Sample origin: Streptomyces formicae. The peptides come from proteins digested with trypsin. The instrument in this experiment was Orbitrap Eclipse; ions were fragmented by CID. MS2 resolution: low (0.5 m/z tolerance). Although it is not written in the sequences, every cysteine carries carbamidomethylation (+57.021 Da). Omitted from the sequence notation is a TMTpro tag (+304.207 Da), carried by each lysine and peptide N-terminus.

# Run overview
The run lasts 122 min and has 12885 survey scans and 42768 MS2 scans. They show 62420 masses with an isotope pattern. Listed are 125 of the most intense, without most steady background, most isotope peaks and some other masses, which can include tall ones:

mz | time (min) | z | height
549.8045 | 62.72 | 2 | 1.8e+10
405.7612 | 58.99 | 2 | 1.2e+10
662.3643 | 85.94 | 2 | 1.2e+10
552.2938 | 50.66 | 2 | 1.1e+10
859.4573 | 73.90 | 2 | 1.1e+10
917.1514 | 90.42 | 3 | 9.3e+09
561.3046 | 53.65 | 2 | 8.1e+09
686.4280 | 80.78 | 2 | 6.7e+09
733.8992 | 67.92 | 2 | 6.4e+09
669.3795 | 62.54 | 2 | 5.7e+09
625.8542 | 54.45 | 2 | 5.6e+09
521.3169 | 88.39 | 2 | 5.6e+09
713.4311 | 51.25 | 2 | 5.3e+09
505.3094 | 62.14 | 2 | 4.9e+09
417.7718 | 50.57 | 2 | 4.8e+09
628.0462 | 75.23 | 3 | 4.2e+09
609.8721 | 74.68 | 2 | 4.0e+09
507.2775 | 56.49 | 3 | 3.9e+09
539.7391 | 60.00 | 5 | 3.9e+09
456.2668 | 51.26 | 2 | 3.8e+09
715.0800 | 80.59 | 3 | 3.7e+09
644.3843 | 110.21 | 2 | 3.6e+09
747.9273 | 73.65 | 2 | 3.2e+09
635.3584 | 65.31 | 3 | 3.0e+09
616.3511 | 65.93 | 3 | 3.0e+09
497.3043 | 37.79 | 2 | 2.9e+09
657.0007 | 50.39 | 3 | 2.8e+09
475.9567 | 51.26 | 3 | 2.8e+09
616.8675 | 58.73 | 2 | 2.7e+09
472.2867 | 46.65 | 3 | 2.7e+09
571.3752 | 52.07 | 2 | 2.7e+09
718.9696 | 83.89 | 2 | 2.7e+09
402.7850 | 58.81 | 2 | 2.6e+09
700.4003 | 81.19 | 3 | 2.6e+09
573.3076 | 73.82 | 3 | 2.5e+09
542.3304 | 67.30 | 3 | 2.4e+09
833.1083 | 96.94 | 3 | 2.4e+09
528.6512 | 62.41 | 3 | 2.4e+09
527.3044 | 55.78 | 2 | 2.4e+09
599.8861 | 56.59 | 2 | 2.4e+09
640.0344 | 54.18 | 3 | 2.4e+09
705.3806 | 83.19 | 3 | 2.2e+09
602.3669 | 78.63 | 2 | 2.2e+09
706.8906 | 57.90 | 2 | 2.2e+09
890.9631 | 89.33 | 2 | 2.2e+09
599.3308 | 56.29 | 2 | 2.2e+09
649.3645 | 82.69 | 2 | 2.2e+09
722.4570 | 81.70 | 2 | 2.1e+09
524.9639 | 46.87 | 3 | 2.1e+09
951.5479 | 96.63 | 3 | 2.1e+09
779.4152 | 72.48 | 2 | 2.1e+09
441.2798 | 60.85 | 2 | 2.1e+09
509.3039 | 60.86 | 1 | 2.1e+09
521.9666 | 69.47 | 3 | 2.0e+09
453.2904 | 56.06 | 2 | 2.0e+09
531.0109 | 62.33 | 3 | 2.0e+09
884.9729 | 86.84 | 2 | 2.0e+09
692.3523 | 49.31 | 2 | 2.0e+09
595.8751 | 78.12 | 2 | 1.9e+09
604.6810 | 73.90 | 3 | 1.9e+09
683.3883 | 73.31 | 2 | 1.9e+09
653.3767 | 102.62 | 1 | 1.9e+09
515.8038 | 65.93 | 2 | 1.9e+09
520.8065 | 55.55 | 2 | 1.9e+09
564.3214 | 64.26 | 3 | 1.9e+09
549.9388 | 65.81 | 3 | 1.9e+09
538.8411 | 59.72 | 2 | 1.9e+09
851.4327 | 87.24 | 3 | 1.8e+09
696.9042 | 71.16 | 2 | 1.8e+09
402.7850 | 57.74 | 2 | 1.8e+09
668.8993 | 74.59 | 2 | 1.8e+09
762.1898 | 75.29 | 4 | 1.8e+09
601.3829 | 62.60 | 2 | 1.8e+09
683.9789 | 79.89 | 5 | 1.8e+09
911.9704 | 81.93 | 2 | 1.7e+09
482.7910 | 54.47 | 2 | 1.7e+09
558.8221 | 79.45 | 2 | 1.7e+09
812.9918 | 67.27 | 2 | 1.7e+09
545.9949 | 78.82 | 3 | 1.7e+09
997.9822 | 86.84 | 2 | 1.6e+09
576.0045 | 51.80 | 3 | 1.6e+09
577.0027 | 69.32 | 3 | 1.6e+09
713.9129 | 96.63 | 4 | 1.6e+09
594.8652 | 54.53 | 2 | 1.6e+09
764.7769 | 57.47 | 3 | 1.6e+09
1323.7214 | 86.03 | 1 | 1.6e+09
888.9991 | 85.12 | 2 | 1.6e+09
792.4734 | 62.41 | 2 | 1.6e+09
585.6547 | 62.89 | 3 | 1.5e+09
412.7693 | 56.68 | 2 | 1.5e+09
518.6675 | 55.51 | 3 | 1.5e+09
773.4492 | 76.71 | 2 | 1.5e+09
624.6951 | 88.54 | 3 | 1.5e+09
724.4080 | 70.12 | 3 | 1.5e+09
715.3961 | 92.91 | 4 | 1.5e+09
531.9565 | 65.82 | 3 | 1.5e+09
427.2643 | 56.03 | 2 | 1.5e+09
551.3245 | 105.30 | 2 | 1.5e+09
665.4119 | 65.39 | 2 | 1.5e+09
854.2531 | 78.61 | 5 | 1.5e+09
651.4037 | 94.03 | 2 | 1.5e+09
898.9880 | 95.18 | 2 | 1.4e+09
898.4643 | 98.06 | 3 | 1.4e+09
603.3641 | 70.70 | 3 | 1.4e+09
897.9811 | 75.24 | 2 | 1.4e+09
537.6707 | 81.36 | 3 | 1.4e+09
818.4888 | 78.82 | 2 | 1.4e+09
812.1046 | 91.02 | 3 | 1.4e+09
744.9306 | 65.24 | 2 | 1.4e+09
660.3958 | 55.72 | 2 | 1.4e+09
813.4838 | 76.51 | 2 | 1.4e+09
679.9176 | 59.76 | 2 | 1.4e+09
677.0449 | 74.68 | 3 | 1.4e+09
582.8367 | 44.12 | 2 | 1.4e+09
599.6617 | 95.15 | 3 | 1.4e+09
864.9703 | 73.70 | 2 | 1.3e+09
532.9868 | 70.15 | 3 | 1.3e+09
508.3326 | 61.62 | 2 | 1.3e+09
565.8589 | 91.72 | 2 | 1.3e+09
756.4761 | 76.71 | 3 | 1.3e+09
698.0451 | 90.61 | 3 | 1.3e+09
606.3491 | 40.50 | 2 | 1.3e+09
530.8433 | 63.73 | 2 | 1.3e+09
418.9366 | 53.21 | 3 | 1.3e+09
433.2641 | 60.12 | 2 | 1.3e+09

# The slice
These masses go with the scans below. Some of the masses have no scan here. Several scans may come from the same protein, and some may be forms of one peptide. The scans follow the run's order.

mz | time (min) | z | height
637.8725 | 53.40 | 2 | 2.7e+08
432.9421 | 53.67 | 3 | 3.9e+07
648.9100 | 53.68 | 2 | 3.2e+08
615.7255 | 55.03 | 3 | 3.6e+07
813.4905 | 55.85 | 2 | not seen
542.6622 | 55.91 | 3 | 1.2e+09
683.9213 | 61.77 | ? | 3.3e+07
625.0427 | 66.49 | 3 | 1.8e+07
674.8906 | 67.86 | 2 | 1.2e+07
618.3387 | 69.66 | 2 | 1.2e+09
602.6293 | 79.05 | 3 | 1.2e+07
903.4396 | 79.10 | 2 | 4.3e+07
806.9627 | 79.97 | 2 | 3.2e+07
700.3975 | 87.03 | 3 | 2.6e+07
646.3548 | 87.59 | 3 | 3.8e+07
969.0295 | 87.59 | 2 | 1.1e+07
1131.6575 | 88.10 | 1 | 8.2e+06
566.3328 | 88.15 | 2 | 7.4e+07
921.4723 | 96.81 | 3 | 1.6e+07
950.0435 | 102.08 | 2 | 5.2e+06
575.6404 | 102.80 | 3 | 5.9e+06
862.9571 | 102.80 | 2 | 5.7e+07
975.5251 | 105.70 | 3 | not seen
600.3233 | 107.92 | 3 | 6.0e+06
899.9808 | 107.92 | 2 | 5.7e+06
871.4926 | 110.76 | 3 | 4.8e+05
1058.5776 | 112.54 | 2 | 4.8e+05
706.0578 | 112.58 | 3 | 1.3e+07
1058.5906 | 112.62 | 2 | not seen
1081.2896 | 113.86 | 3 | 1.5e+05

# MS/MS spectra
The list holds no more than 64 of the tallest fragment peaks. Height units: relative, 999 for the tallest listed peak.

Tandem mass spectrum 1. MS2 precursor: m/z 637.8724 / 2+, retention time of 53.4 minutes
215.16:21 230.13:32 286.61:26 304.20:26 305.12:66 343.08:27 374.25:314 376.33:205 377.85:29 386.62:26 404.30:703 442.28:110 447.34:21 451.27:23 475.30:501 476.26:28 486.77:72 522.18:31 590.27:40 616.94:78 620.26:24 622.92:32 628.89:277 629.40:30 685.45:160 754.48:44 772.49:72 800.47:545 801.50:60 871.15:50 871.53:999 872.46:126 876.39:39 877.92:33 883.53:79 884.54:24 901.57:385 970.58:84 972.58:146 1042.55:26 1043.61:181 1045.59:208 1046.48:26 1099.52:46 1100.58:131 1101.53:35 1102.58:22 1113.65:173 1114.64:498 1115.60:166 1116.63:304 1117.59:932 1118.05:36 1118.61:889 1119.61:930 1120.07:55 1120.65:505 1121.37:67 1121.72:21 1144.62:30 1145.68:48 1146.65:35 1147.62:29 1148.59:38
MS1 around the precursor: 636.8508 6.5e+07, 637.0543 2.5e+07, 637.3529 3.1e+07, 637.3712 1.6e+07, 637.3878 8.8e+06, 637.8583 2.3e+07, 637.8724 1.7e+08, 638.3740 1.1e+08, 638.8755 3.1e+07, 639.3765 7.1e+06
Assignment: VAPISEAAGR
Match confidence: 0.99
Alternatives: none close
Peak assignments: 215.16 [y2-NH3]; 374.25 [y4]; 376.33 [a1]; 404.30 [b1]; 447.34 [a2]; 475.30 [b2]; 476.26 [b2 isotope]; 590.27 [y6]; 628.89 [prec-H2O++]; 685.45 [b4]; 754.48 [b5-H2O]; 772.49 [b5]; 800.47 [y8]; 801.50 [y8 isotope]; 871.53 [y9]; 872.46 [y9 isotope]; 883.53 [b6-H2O]; 884.54 [b6-H2O isotope]; 901.57 [b6]; 972.58 [b7]; 1043.61 [b8]; 1100.58 [b9]; 1101.53 [b9 isotope]

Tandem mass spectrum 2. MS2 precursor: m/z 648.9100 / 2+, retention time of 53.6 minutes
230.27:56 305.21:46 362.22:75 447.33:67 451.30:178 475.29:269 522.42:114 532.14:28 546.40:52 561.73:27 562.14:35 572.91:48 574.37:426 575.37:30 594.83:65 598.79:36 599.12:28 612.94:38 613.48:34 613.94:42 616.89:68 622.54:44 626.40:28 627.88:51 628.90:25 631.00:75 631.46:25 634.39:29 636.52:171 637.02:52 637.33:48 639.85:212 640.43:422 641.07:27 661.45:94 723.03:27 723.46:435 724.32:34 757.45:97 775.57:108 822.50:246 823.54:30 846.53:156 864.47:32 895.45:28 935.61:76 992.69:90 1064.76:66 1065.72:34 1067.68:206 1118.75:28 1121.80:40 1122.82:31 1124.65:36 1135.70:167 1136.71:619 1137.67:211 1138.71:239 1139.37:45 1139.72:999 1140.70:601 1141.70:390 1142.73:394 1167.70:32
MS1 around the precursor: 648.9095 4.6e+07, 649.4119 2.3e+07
Assignment: GLVSNAK
Match confidence: 0.99
Alternatives: none close
Peak assignments: 362.22 [b1]; 447.33 [a2]; 451.30 [y1]; 475.29 [b2]; 522.42 [y2]; 546.40 [a3]; 574.37 [b3]; 575.37 [b3 isotope]; 636.52 [y3]; 639.85 [prec-H2O++]; 661.45 [b4]; 723.46 [y4]; 724.32 [y4 isotope]; 757.45 [b5-H2O]; 775.57 [b5]; 822.50 [y5]; 823.54 [y5 isotope]; 846.53 [b6]; 935.61 [y6]

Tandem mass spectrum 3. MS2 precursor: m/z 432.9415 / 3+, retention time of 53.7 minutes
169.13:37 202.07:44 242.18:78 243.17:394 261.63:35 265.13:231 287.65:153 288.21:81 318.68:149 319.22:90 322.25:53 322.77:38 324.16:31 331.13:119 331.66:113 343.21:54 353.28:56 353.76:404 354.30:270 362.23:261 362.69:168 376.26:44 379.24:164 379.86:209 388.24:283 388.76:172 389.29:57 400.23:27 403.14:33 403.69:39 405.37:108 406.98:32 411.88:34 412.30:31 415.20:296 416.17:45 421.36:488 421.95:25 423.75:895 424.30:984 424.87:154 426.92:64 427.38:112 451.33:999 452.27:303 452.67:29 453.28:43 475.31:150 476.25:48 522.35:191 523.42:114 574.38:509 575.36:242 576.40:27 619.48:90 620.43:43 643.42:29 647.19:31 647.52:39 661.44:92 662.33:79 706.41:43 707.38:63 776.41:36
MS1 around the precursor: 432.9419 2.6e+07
The same neutral mass as scan 2, at another charge and at about the same time. Shared peaks include scan 2's b2, b3, b4, y1 and y2.
Assignment: GLVSNAK
Match confidence: 0.99
Alternatives: none close
Peak assignments: 261.63 [y2++]; 318.68 [y3++]; 331.13 [b4++]; 362.69 [y4++]; 379.24 [b5-H2O++]; 388.24 [b5++]; 411.88 [y5++]; 423.75 [b6++]; 451.33 [y1]; 452.27 [y1 isotope]; 475.31 [b2]; 476.25 [b2 isotope]; 522.35 [y2]; 574.38 [b3]; 575.36 [b3 isotope]; 643.42 [b4-H2O]; 661.44 [b4]; 706.41 [y4-NH3]

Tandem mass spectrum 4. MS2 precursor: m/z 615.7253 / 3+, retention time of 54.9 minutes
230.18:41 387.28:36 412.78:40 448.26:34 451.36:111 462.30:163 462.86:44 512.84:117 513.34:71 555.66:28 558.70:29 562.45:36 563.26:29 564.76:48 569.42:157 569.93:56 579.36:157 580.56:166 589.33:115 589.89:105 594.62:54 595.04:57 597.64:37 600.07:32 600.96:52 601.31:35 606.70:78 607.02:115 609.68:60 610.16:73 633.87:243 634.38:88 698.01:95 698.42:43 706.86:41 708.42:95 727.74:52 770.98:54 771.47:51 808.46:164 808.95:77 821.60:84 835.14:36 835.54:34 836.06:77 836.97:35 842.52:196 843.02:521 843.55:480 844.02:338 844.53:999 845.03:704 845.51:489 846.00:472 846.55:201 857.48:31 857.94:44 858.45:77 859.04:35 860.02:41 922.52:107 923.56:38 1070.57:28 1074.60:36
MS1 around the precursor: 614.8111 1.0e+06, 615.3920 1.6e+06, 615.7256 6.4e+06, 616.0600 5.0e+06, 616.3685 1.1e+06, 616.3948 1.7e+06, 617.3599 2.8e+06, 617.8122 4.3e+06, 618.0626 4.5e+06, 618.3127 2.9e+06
Assignment: SKVTLEQK
Match confidence: 0.90
Alternatives: none close
Peak assignments: 412.78 [b2++]; 451.36 [y1]; 512.84 [b4++]; 569.42 [b5++]; 579.36 [y2]; 633.87 [b6++]; 698.01 [b7++]; 708.42 [y3]; 821.60 [y4]; 922.52 [y5]

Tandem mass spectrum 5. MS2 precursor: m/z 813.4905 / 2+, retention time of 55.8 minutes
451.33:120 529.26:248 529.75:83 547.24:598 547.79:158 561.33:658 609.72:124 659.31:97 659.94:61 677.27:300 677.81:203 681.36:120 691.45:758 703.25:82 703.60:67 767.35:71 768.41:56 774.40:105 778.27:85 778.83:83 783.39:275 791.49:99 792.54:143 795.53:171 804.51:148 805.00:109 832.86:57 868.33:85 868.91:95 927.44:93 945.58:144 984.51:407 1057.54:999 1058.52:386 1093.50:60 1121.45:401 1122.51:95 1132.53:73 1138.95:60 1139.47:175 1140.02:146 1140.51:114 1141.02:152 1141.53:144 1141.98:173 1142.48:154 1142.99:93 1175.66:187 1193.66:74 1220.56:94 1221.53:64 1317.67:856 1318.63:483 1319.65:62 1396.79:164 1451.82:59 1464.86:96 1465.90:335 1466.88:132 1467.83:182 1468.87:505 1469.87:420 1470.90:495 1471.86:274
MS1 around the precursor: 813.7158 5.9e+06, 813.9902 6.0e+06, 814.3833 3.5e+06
Assignment: IRIEETEK
Match confidence: 0.80
Alternatives: none close
Peak assignments: 451.33 [y1]; 659.31 [a3]; 681.36 [y3]; 792.54 [y4-H2O]; 804.51 [prec-H2O++]; 927.44 [b5-H2O]; 945.58 [b5]; 1175.66 [b7]

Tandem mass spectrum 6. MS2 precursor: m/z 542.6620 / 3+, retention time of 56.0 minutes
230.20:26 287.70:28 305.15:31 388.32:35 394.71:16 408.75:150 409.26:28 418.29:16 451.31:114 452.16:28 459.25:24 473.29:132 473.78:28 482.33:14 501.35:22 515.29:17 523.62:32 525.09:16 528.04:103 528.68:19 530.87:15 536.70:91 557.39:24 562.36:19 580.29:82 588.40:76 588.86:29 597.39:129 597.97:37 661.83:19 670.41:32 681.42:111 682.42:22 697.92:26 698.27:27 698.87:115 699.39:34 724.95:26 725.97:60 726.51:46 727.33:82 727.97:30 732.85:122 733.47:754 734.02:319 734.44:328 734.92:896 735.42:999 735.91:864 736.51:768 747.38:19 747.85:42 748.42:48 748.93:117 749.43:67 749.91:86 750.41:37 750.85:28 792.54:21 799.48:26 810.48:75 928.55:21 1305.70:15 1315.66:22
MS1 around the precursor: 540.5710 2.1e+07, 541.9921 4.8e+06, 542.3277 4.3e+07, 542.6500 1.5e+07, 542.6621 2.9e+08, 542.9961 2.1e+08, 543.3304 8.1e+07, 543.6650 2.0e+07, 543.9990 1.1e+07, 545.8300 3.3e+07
Assignment: IRIEETEK
Match confidence: 0.90
Alternatives: none close
Peak assignments: 287.70 [b2++]; 408.75 [b4++]; 418.29 [b1]; 451.31 [y1]; 452.16 [y1 isotope]; 473.29 [b5++]; 536.70 [prec-H2O+++]; 557.39 [b2-NH3]; 580.29 [y2]; 588.40 [b7++]; 670.41 [b3-NH3]; 681.42 [y3]; 682.42 [y3 isotope]; 792.54 [y4-H2O]; 799.48 [b4-NH3]; 810.48 [y4]; 928.55 [b5-NH3]

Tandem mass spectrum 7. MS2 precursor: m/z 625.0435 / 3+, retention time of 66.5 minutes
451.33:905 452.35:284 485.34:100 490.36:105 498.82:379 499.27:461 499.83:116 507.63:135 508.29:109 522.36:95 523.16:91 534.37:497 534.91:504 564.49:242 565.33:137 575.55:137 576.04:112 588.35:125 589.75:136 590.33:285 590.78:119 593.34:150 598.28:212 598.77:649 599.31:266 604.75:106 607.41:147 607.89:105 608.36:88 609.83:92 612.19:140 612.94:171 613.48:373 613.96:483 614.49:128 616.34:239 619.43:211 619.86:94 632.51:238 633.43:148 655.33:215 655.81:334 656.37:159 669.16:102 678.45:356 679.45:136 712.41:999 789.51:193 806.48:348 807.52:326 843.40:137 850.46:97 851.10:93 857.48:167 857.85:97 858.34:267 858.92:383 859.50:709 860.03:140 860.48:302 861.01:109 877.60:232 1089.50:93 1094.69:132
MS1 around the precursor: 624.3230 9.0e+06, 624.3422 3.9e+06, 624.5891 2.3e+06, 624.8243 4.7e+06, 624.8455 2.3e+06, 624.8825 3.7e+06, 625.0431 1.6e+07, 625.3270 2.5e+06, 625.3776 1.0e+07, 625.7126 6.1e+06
Assignment: LVDLNHAQNIK
Match confidence: 0.99
Alternatives: none close
Peak assignments: 451.33 [y1]; 452.35 [y1 isotope]; 498.82 [b6++]; 508.29 [y6++]; 534.37 [b7++]; 564.49 [y2]; 598.77 [b8++]; 655.81 [b9++]; 678.45 [y3]; 679.45 [y3 isotope]; 789.51 [y4-NH3]; 806.48 [y4]; 859.50 [b5]; 877.60 [y5]

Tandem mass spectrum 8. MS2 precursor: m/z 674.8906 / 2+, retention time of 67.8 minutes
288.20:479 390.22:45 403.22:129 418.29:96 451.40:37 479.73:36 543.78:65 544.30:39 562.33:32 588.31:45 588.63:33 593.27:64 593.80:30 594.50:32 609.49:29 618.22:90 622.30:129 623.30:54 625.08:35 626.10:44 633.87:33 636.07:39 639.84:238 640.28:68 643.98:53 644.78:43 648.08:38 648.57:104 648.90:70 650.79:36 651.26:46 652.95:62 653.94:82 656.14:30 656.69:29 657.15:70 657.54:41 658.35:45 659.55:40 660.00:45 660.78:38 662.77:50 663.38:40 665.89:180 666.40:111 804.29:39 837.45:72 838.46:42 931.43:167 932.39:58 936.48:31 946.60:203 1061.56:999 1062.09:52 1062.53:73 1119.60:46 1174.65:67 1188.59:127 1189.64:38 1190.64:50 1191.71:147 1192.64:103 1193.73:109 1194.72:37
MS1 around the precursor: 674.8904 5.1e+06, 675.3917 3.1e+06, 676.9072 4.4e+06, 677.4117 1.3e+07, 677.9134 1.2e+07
Assignment: IGLATADDIR
Match confidence: 0.98
Alternatives: none close
Peak assignments: 288.20 [y2]; 390.22 [a1]; 403.22 [y3]; 418.29 [b1]; 588.31 [b3]; 665.89 [prec-H2O++]; 931.43 [y9]; 932.39 [y9 isotope]; 946.60 [b7]; 1061.56 [b8]; 1174.65 [b9]

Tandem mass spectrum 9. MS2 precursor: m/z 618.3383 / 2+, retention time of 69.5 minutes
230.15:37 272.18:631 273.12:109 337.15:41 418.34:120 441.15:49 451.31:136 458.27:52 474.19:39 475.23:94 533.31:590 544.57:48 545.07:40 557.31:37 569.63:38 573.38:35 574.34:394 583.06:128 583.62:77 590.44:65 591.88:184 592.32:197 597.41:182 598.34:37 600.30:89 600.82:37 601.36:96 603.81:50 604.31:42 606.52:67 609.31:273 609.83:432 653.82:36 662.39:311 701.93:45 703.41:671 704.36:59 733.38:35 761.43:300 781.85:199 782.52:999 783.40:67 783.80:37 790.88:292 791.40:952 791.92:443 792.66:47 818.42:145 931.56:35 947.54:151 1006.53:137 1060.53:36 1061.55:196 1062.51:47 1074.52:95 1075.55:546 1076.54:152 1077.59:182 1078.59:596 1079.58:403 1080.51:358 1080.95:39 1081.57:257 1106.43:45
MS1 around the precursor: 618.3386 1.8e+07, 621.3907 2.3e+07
Assignment: LDEVWNR
Match confidence: 0.99
Alternatives: none close
Peak assignments: 272.18 [y2-NH3]; 418.34 [b1]; 458.27 [y3-NH3]; 475.23 [y3]; 533.31 [b2]; 557.31 [y4-NH3]; 574.34 [y4]; 609.83 [prec-H2O++]; 662.39 [b3]; 703.41 [y5]; 704.36 [y5 isotope]; 761.43 [b4]; 818.42 [y6]; 947.54 [b5]; 1061.55 [b6]; 1062.51 [b6 isotope]

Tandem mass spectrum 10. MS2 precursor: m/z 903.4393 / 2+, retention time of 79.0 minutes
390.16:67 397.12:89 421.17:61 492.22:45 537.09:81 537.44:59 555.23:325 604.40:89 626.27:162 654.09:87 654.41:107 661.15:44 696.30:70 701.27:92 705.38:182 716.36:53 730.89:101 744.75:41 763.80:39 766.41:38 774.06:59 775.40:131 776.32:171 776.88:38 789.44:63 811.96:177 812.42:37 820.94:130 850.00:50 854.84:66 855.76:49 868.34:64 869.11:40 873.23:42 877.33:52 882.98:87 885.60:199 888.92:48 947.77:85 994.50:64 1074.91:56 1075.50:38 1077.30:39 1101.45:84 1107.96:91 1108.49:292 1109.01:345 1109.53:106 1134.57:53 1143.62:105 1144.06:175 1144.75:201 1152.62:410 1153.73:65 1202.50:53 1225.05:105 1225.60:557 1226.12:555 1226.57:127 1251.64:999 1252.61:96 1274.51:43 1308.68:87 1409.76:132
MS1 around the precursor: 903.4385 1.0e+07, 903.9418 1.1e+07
Assignment: SVLTCESAVGTCAF
Match confidence: 0.99
Alternatives: none close
Peak assignments: 397.12 [y3]; 555.23 [y5]; 604.40 [b3]; 654.41 [y6]; 705.38 [b4]; 812.42 [y8]; 994.50 [b6]; 1101.45 [y10]; 1134.57 [b8-H2O]; 1152.62 [b8]; 1153.73 [b8 isotope]; 1202.50 [y11]; 1251.64 [b9]; 1252.61 [b9 isotope]; 1308.68 [b10]; 1409.76 [b11]

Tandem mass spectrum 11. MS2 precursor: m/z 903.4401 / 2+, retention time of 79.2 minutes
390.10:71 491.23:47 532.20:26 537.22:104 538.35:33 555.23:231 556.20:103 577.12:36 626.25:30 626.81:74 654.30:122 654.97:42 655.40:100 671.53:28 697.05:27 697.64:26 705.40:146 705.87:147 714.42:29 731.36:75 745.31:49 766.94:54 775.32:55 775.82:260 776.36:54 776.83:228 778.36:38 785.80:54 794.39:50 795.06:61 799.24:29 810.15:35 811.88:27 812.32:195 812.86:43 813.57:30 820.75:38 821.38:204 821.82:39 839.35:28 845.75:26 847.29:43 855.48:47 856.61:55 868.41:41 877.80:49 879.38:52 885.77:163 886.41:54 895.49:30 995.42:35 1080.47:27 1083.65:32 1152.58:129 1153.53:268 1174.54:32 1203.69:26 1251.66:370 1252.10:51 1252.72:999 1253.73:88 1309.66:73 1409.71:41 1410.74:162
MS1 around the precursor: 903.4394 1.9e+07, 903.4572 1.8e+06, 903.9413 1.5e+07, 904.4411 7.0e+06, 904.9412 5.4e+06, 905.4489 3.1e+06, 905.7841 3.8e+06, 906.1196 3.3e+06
The same precursor as scan 10 and at about the same time. Recurring here: scan 10's b4, b8, b9, b11, y5, y6 and y8.
Assignment: SVLTCESAVGTCAF
Match confidence: 0.90
Alternatives: none close
Peak assignments: 491.23 [b2]; 537.22 [y5-H2O]; 538.35 [y5-H2O isotope]; 555.23 [y5]; 556.20 [y5 isotope]; 654.30 [y6]; 705.40 [b4]; 794.39 [y8-H2O]; 812.32 [y8]; 1152.58 [b8]; 1251.66 [b9]; 1409.71 [b11]

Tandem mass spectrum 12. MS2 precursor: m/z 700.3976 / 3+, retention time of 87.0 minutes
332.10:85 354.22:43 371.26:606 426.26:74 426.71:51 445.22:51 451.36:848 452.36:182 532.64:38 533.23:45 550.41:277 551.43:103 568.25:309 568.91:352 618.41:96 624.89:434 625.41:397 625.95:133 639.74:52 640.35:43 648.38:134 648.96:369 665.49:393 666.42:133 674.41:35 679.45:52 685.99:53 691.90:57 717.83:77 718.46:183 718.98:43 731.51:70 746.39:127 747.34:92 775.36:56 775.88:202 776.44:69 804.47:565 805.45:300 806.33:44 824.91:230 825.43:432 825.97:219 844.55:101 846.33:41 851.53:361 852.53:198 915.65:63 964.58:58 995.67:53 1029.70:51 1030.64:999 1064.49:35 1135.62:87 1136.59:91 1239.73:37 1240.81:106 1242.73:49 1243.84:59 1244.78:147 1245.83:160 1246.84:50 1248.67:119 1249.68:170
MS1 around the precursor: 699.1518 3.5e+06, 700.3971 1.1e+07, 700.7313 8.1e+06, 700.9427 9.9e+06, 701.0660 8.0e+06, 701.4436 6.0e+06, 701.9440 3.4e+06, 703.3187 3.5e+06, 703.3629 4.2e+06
Assignment: TQGGGVPYAIWDVK
Match confidence: 0.99
Alternatives: none close
Peak assignments: 426.26 [y4++]; 451.36 [y1]; 452.36 [y1 isotope]; 550.41 [y2]; 551.43 [y2 isotope]; 568.25 [b9++]; 624.89 [b10++]; 648.38 [b4 or y8++]; 665.49 [y3]; 666.42 [y3 isotope]; 746.39 [y11-NH3++ or y11-H2O++]; 775.88 [b12++]; 776.44 [a6]; 804.47 [b6]; 805.45 [b6 isotope]; 825.43 [b13++]; 851.53 [y4]; 852.53 [y4 isotope]; 964.58 [y5]; 1064.49 [b8]; 1135.62 [b9]; 1248.67 [b10]

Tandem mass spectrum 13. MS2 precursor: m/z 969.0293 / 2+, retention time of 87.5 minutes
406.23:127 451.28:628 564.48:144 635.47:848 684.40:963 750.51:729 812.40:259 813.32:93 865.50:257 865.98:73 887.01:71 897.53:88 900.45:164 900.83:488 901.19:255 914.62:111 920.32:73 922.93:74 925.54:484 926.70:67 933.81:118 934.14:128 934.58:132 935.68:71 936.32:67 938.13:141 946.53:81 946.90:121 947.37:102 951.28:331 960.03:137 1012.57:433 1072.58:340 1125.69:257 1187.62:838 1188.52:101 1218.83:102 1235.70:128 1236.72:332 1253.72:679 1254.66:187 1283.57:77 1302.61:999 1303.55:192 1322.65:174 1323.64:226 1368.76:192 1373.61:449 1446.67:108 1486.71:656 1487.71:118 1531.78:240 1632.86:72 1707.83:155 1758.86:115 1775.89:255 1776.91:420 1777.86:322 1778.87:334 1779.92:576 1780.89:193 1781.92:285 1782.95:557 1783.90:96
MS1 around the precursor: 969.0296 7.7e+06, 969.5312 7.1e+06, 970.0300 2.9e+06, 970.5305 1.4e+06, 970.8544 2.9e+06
Assignment: TYDQLFDDALK
Match confidence: 0.99
Alternatives: none close
Peak assignments: 406.23 [b1]; 451.28 [y1]; 564.48 [y2]; 635.47 [y3]; 684.40 [b3]; 750.51 [y4]; 812.40 [b4]; 813.32 [b4 isotope]; 865.50 [y5]; 897.53 [a5]; 925.54 [b5]; 926.70 [b5 isotope]; 960.03 [prec-H2O++]; 1012.57 [y6]; 1072.58 [b6]; 1125.69 [y7]; 1187.62 [b7]; 1188.52 [b7 isotope]; 1235.70 [y8-H2O]; 1236.72 [y8-NH3]; 1253.72 [y8]; 1254.66 [y8 isotope]; 1302.61 [b8]; 1303.55 [b8 isotope]; 1368.76 [y9]; 1373.61 [b9]; 1486.71 [b10]; 1487.71 [b10 isotope]; 1531.78 [y10]

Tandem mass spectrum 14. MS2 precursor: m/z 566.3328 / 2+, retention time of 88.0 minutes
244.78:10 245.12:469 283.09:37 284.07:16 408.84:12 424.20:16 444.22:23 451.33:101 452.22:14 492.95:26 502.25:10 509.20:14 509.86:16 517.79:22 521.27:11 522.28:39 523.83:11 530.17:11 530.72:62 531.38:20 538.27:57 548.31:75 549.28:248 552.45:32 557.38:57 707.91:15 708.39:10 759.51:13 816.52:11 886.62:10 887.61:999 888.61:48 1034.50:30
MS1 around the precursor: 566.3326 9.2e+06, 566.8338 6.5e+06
Assignment: LLDLGAPE
Match confidence: 0.95
Alternatives: none close
Peak assignments: 245.12 [y2]; 557.38 [prec-H2O++]; 759.51 [b4]; 887.61 [b6]; 888.61 [b6 isotope]

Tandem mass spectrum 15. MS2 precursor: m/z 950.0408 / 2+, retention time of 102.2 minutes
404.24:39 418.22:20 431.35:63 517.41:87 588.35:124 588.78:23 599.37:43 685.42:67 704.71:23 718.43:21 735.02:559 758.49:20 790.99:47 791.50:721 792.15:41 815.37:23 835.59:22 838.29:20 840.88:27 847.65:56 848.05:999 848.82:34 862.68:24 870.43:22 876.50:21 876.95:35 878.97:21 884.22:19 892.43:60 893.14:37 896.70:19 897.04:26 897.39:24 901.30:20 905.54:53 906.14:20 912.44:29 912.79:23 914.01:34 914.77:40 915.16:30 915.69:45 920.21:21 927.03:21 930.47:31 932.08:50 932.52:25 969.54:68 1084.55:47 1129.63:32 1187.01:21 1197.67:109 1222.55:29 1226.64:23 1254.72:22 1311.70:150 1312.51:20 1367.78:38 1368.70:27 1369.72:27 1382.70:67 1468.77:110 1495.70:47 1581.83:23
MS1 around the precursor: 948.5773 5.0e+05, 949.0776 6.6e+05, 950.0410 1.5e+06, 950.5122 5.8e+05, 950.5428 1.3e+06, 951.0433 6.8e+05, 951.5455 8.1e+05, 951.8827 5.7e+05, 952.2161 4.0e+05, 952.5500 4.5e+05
Assignment: VIAPANVDLGDVLIDA
Match confidence: 0.99
Alternatives: none close
Peak assignments: 404.24 [b1]; 431.35 [y4]; 517.41 [b2]; 588.35 [b3]; 685.42 [b4]; 815.37 [y8]; 870.43 [b6]; 912.44 [y9-H2O]; 930.47 [y9]; 969.54 [b7]; 1084.55 [b8]; 1197.67 [b9]; 1254.72 [b10]; 1311.70 [y13]; 1312.51 [y13 isotope]; 1369.72 [b11]; 1382.70 [y14]; 1468.77 [b12]; 1495.70 [y15]; 1581.83 [b13]

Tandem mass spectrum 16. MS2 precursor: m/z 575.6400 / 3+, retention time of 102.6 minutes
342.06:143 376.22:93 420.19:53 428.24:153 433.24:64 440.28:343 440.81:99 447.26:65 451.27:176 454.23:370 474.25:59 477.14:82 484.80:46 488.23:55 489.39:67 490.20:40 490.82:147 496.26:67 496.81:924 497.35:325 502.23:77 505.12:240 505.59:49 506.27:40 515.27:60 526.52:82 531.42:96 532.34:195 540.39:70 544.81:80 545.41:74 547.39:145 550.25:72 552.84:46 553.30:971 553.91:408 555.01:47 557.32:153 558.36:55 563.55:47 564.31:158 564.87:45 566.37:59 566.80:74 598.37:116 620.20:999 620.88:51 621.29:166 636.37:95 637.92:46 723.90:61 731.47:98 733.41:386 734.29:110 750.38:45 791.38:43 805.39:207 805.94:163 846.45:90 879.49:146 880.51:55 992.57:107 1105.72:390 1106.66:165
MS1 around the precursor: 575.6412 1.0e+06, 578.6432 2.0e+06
Assignment: ALFNELLPEDYP
Match confidence: 0.99
Alternatives: none close
Peak assignments: 376.22 [b1 or y3-H2O]; 440.28 [b5++]; 489.39 [b2]; 496.81 [b6++]; 553.30 [b7++]; 620.20 [y5]; 636.37 [b3]; 723.90 [b10++]; 733.41 [y6]; 734.29 [y6 isotope]; 750.38 [b4]; 805.39 [b11++]; 846.45 [y7]; 879.49 [b5]; 880.51 [b5 isotope]; 992.57 [b6]; 1105.72 [b7]; 1106.66 [b7 isotope]

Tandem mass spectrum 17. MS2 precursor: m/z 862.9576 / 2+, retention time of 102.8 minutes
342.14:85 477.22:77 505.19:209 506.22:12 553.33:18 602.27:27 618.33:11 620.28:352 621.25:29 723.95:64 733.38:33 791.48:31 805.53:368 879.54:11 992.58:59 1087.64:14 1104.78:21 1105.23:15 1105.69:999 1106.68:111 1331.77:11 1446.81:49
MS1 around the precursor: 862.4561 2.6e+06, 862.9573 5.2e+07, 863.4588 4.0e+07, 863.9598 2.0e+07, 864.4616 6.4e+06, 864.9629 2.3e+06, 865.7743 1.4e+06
The same neutral mass as scan 16, at another charge and at about the same time. Shared peaks include that scan's b5, b6, b7 and y5.
Assignment: ALFNELLPEDYP
Match confidence: 0.90
Alternatives: none close
Peak assignments: 505.19 [y4-H2O]; 506.22 [y4-H2O isotope]; 602.27 [y5-H2O]; 618.33 [b3-H2O]; 620.28 [y5]; 621.25 [y5 isotope]; 879.54 [b5]; 992.58 [b6]; 1087.64 [b7-H2O]; 1105.69 [b7]; 1106.68 [b7 isotope]; 1446.81 [b10]

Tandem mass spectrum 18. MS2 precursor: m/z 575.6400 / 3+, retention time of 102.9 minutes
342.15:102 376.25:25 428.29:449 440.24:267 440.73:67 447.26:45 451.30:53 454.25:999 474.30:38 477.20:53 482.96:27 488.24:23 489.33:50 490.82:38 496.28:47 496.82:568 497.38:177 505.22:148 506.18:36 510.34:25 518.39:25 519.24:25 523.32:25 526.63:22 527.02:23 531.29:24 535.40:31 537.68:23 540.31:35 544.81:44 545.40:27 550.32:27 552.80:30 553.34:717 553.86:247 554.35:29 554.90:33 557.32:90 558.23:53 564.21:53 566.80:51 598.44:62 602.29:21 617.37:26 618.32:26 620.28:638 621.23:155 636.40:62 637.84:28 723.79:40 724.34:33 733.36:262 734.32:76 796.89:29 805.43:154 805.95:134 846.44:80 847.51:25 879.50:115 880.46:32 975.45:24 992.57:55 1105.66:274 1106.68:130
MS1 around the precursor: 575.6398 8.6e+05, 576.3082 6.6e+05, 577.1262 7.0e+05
The same precursor as scan 16 and at about the same time. Shared peaks include scan 16's b6, b6++, b7, b7++, b11++, y5, y6 and y7.
Assignment: ALFNELLPEDYP
Match confidence: 0.99
Alternatives: none close
Peak assignments: 440.24 [b5++]; 489.33 [b2]; 496.82 [b6++]; 505.22 [y4-H2O]; 506.18 [y4-H2O isotope]; 523.32 [y4]; 553.34 [b7++]; 602.29 [y5-H2O]; 620.28 [y5]; 621.23 [y5 isotope]; 636.40 [b3]; 733.36 [y6]; 734.32 [y6 isotope]; 805.43 [b11++]; 846.44 [y7]; 847.51 [y7 isotope]; 879.50 [b5]; 880.46 [b5 isotope]; 975.45 [y8]; 992.57 [b6]; 1105.66 [b7]; 1106.68 [b7 isotope]

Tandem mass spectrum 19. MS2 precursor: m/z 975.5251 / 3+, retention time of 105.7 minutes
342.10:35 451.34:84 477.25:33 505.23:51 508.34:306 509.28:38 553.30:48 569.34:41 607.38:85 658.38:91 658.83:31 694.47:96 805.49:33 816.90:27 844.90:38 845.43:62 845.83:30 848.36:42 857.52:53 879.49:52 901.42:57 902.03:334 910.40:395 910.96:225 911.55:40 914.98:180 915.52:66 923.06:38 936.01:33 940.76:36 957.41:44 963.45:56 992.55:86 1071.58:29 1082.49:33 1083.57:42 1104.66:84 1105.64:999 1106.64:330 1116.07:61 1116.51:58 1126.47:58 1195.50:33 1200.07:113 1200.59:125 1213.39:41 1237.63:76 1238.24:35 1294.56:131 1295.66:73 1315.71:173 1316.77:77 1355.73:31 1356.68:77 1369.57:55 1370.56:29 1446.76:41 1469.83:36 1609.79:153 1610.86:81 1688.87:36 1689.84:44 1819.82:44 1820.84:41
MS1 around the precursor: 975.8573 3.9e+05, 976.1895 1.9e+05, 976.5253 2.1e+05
Compared with scan 17, the neutral mass is about 1199.65 Da heavier. Recurring here: scan 17's b5, b6, b7 and b10. Shifted by that mass: that scan's y5 to 1819.82 (y13 here).
Assignment: ALFNELLPEDYPFVDYSVGK
Match confidence: 0.99
Alternatives: none close
Peak assignments: 451.34 [y1]; 508.34 [y2]; 509.28 [y2 isotope]; 607.38 [y3]; 658.38 [y9++]; 694.47 [y4]; 805.49 [b11++]; 844.90 [b12-H2O++]; 857.52 [y5]; 879.49 [b5]; 901.42 [y13-H2O++]; 910.40 [y13++]; 992.55 [b6]; 1071.58 [y7]; 1105.64 [b7]; 1106.64 [b7 isotope]; 1116.07 [b16++]; 1200.07 [b18-H2O++]; 1237.63 [b19++]; 1315.71 [y9]; 1316.77 [y9 isotope]; 1446.76 [b10]; 1609.79 [b11]; 1610.86 [b11 isotope]; 1688.87 [b12-H2O]; 1689.84 [b12-NH3]; 1819.82 [y13]; 1820.84 [y13 isotope]

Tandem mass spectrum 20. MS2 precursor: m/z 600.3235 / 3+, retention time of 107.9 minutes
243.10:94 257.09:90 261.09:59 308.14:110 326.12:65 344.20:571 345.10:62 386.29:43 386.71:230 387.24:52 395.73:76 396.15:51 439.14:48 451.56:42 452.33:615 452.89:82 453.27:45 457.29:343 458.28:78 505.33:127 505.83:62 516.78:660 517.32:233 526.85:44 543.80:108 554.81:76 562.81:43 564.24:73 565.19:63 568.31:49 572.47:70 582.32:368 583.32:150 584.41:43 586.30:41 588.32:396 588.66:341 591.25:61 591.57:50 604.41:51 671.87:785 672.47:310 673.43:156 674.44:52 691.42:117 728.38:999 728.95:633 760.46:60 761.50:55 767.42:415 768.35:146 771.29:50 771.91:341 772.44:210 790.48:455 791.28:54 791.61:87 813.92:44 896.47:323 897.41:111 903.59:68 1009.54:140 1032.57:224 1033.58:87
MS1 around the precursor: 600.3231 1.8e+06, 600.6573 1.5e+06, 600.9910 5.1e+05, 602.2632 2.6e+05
Assignment: EGLSVLEYFISTH
Match confidence: 0.99
Alternatives: none close
Peak assignments: 257.09 [y2]; 326.12 [y3-H2O]; 344.20 [y3]; 452.33 [b6++]; 457.29 [y4]; 458.28 [y4 isotope]; 505.33 [y8++]; 516.78 [b7++]; 554.81 [y9++]; 671.87 [b9++]; 691.42 [b4]; 728.38 [b10++]; 767.42 [y6]; 768.35 [y6 isotope]; 771.91 [b11++]; 790.48 [b5]; 791.28 [b5 isotope]; 896.47 [y7]; 897.41 [y7 isotope]; 903.59 [b6]; 1009.54 [y8]; 1032.57 [b7]; 1033.58 [b7 isotope]

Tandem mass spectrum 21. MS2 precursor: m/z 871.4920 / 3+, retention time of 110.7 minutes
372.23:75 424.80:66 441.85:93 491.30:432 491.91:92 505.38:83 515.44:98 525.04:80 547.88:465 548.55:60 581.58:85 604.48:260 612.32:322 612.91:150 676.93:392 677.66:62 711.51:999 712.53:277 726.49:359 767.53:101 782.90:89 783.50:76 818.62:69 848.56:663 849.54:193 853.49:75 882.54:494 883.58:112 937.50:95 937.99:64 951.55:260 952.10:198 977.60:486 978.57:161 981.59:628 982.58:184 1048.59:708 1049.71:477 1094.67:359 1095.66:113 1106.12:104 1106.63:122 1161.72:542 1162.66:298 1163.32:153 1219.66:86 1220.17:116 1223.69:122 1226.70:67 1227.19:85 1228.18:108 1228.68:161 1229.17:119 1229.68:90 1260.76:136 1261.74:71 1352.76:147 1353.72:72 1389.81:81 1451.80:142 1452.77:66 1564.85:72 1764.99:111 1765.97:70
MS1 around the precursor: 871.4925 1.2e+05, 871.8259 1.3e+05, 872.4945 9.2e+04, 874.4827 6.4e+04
Assignment: TVVYDVLEEVIAEHPVLLNR
Match confidence: 0.99
Alternatives: none close
Peak assignments: 424.80 [y7++]; 441.85 [b5++]; 491.30 [b6++]; 505.38 [b2]; 515.44 [y4]; 525.04 [y9++]; 547.88 [b7++]; 581.58 [y10++]; 604.48 [b3]; 676.93 [b9++]; 711.51 [y6]; 712.53 [y6 isotope]; 726.49 [b10++]; 767.53 [b4]; 782.90 [b11++]; 818.62 [b12++]; 848.56 [y7]; 849.54 [y7 isotope]; 882.54 [b5]; 883.58 [b5 isotope]; 951.55 [b14++]; 977.60 [y8]; 978.57 [y8 isotope]; 981.59 [b6]; 982.58 [b6 isotope]; 1048.59 [y9]; 1094.67 [b7]; 1095.66 [b7 isotope]; 1106.12 [b17++]; 1161.72 [y10]; 1220.17 [b19++]; 1223.69 [b8]; 1260.76 [y11]; 1261.74 [y11 isotope]; 1352.76 [b9]; 1353.72 [b9 isotope]; 1389.81 [y12]; 1451.80 [b10]; 1452.77 [b10 isotope]; 1564.85 [b11]; 1764.99 [b13]; 1765.97 [b13 isotope]

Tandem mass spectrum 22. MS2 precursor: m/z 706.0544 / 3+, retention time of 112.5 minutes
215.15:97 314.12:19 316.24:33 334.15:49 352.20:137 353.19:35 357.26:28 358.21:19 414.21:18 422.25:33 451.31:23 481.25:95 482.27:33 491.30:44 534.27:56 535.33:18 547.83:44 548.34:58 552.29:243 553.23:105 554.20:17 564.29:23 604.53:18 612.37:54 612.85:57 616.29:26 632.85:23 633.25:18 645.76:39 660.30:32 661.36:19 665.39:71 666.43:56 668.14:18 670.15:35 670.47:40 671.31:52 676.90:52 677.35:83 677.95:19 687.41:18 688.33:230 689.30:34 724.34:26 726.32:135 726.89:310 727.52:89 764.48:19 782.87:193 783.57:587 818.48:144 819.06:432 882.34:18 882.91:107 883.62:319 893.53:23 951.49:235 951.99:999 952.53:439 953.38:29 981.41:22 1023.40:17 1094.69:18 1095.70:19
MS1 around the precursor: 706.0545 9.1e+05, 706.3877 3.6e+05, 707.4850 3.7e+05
Against scan 21, the neutral mass is about 496.31 Da lighter. Recurring here: that scan's b7, b9++, b10++, b11++, b12++ and b14++. Shifted by that mass: scan 21's y6 to 215.15 (y2 here), y7 to 352.20 (y3 here), y8 to 481.25 (y4 here), y9 to 552.29 (y5 here), y10 to 665.39 (y6 here).
Assignment: TVVYDVLEEVIAEHPV
Match confidence: 0.90
Alternatives: none close
Peak assignments: 215.15 [y2]; 334.15 [y3-H2O]; 352.20 [y3]; 353.19 [y3 isotope]; 481.25 [y4]; 482.27 [y4 isotope]; 534.27 [y5-H2O]; 535.33 [y5-H2O isotope]; 552.29 [y5]; 553.23 [y5 isotope]; 612.37 [b8++]; 665.39 [y6]; 677.35 [b9++]; 726.89 [b10++]; 764.48 [y7]; 782.87 [b11++]; 818.48 [b12++]; 882.91 [b13++]; 893.53 [y8]; 951.99 [b14++]; 1094.69 [b7]

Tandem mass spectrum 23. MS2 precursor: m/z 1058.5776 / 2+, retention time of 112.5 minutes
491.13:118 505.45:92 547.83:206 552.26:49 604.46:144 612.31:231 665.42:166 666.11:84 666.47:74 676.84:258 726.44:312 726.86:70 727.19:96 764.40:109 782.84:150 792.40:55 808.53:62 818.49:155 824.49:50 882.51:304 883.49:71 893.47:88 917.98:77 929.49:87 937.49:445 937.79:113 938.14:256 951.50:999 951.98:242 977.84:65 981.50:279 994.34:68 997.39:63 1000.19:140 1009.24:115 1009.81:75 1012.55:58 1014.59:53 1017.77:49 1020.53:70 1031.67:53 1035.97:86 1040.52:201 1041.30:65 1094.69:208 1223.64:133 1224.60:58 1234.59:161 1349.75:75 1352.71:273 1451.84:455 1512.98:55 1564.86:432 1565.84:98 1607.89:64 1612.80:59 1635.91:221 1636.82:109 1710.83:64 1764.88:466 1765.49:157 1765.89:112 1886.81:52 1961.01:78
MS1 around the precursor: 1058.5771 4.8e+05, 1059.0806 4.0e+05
Same neutral mass as scan 22, at another charge and at about the same time. Shared peaks include that scan's b7, b14++, y5, y6, y7 and y8.
Assignment: TVVYDVLEEVIAEHPV
Match confidence: 0.99
Alternatives: none close
Peak assignments: 505.45 [b2]; 552.26 [y5]; 604.46 [b3]; 665.42 [y6]; 764.40 [y7]; 882.51 [b5]; 883.49 [b5 isotope]; 893.47 [y8]; 951.50 [b14++]; 981.50 [b6]; 1000.19 [b15++]; 1094.69 [b7]; 1223.64 [b8]; 1224.60 [b8 isotope]; 1234.59 [y11]; 1349.75 [y12]; 1352.71 [b9]; 1451.84 [b10]; 1512.98 [y13]; 1564.86 [b11]; 1565.84 [b11 isotope]; 1607.89 [a12]; 1635.91 [b12]; 1636.82 [b12 isotope]; 1710.83 [y15]; 1764.88 [b13]

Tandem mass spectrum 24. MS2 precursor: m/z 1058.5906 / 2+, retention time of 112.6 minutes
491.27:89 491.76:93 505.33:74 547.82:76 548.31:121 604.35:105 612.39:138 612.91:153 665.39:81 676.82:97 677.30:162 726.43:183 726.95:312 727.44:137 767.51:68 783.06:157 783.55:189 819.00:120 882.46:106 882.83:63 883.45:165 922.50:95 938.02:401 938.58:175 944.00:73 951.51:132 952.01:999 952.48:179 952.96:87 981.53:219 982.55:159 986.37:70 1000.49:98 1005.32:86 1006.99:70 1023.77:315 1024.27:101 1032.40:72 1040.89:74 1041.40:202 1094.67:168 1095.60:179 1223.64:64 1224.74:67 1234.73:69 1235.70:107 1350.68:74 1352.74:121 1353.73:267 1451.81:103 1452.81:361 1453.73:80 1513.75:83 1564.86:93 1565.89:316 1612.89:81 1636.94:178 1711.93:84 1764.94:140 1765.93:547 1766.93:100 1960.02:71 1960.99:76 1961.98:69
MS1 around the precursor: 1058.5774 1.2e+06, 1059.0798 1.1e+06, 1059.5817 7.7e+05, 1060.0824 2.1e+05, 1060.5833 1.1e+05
Same neutral mass as scan 22, in a different charge state and at about the same time. Shared peaks include that scan's b7, b14++ and y6.
Assignment: TVVYDVLEEVIAEHPV
Match confidence: 0.90
Alternatives: none close
Peak assignments: 505.33 [b2]; 604.35 [b3]; 665.39 [y6]; 767.51 [b4]; 882.46 [b5]; 952.01 [b14++]; 981.53 [b6]; 982.55 [b6 isotope]; 1094.67 [b7]; 1223.64 [b8]; 1234.73 [y11]; 1352.74 [b9]; 1451.81 [b10]; 1564.86 [b11]; 1764.94 [b13]

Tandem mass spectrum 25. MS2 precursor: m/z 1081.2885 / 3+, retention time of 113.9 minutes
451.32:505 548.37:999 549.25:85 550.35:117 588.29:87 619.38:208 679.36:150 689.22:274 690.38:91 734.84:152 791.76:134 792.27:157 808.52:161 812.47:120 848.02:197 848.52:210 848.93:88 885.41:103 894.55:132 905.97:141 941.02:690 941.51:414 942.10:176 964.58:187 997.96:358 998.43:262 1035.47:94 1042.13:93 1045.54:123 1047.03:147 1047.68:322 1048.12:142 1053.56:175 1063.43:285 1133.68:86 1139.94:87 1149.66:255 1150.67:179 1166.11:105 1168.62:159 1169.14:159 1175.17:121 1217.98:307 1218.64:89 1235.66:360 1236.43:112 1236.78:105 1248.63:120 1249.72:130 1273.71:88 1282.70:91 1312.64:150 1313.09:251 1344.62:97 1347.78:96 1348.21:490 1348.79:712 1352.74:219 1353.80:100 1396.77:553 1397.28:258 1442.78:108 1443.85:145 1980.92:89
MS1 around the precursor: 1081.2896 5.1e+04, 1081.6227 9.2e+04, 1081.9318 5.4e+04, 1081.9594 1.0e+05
Assignment: VIAPANVDLGDVLIDALVANGVEEVK
Match confidence: 0.90
Alternatives: none close
Peak assignments: 451.32 [y1]; 550.35 [y2]; 588.29 [b3]; 679.36 [y3]; 791.76 [b13++]; 808.52 [y4]; 848.02 [b14++]; 905.97 [b15++]; 941.02 [b16++]; 964.58 [y6]; 997.96 [b17++]; 1047.03 [b18++]; 1139.94 [b20++]; 1149.66 [y8]; 1150.67 [y8 isotope]; 1168.62 [b21++]; 1217.98 [b22++]; 1248.63 [y9]; 1282.70 [b23++]; 1352.74 [b11-NH3]; 1353.80 [b11-NH3 isotope]; 1396.77 [b25++]

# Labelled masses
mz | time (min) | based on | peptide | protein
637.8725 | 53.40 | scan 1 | VAPISEAAGR | rpoC
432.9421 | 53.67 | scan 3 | GLVSNAK | rpoC
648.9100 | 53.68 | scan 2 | GLVSNAK | rpoC
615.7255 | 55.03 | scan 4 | SKVTLEQK | Uncharacterized protein (A0A291Q967)
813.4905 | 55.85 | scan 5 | IRIEETEK (uncertain) | rpoC, if the peptide is right
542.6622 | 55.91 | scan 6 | IRIEETEK | rpoC
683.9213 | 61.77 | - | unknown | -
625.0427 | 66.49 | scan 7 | LVDLNHAQNIK | rpoC
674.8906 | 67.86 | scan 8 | IGLATADDIR | rpoC
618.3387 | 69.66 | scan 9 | LDEVWNR | rpoC
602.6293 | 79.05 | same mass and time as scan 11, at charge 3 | SVLTCESAVGTCAF | rpoC
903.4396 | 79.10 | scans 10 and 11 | SVLTCESAVGTCAF | rpoC
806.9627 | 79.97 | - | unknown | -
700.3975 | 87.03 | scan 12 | TQGGGVPYAIWDVK | Uncharacterized protein (A0A291Q967)
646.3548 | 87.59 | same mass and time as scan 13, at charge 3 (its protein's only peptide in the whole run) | TYDQLFDDALK | Extracellular solute-binding protein, family 1 (A0A291QL28) (rests on one peptide)
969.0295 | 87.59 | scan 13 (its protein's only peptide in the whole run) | TYDQLFDDALK | Extracellular solute-binding protein, family 1 (A0A291QL28) (rests on one peptide)
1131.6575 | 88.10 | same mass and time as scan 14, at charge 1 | LLDLGAPE | rpoC
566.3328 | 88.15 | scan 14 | LLDLGAPE | rpoC
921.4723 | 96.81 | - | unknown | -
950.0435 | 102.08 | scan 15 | VIAPANVDLGDVLIDA | rpoC
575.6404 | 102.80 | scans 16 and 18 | ALFNELLPEDYP | rpoC
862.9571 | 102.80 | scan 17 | ALFNELLPEDYP | rpoC
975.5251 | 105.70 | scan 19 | ALFNELLPEDYPFVDYSVGK | rpoC
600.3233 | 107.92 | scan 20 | EGLSVLEYFISTH | rpoC
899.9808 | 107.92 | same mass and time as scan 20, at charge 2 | EGLSVLEYFISTH | rpoC
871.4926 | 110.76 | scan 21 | TVVYDVLEEVIAEHPVLLNR | rpoC
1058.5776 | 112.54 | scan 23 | TVVYDVLEEVIAEHPV | rpoC
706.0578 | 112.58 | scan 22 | TVVYDVLEEVIAEHPV | rpoC
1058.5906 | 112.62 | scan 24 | TVVYDVLEEVIAEHPV | rpoC
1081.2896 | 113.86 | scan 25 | VIAPANVDLGDVLIDALVANGVEEVK | rpoC

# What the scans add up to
- Scans 1, 2, 3, 6, 7, 8, 9, 10, 11, 14, 15, 16, 17, 18, 19, 20, 21, 22, 23, 24 and 25: 15 peptides of DNA-directed RNA polymerase subunit beta' (rpoC, A0A291QEE4). These scans cover residues 12-21, 219-225, 357-364, 460-470, 481-500, 666-685, 817-823, 837-849, 930-955, 958-971 and 1038-1055 of its 1299 residues. Scan 5 may belong here too.
- Scans 4 and 12: 2 peptides of Uncharacterized protein (KY5_3090, A0A291Q967). These scans cover residues 101-114 and 162-169 of its 220 residues.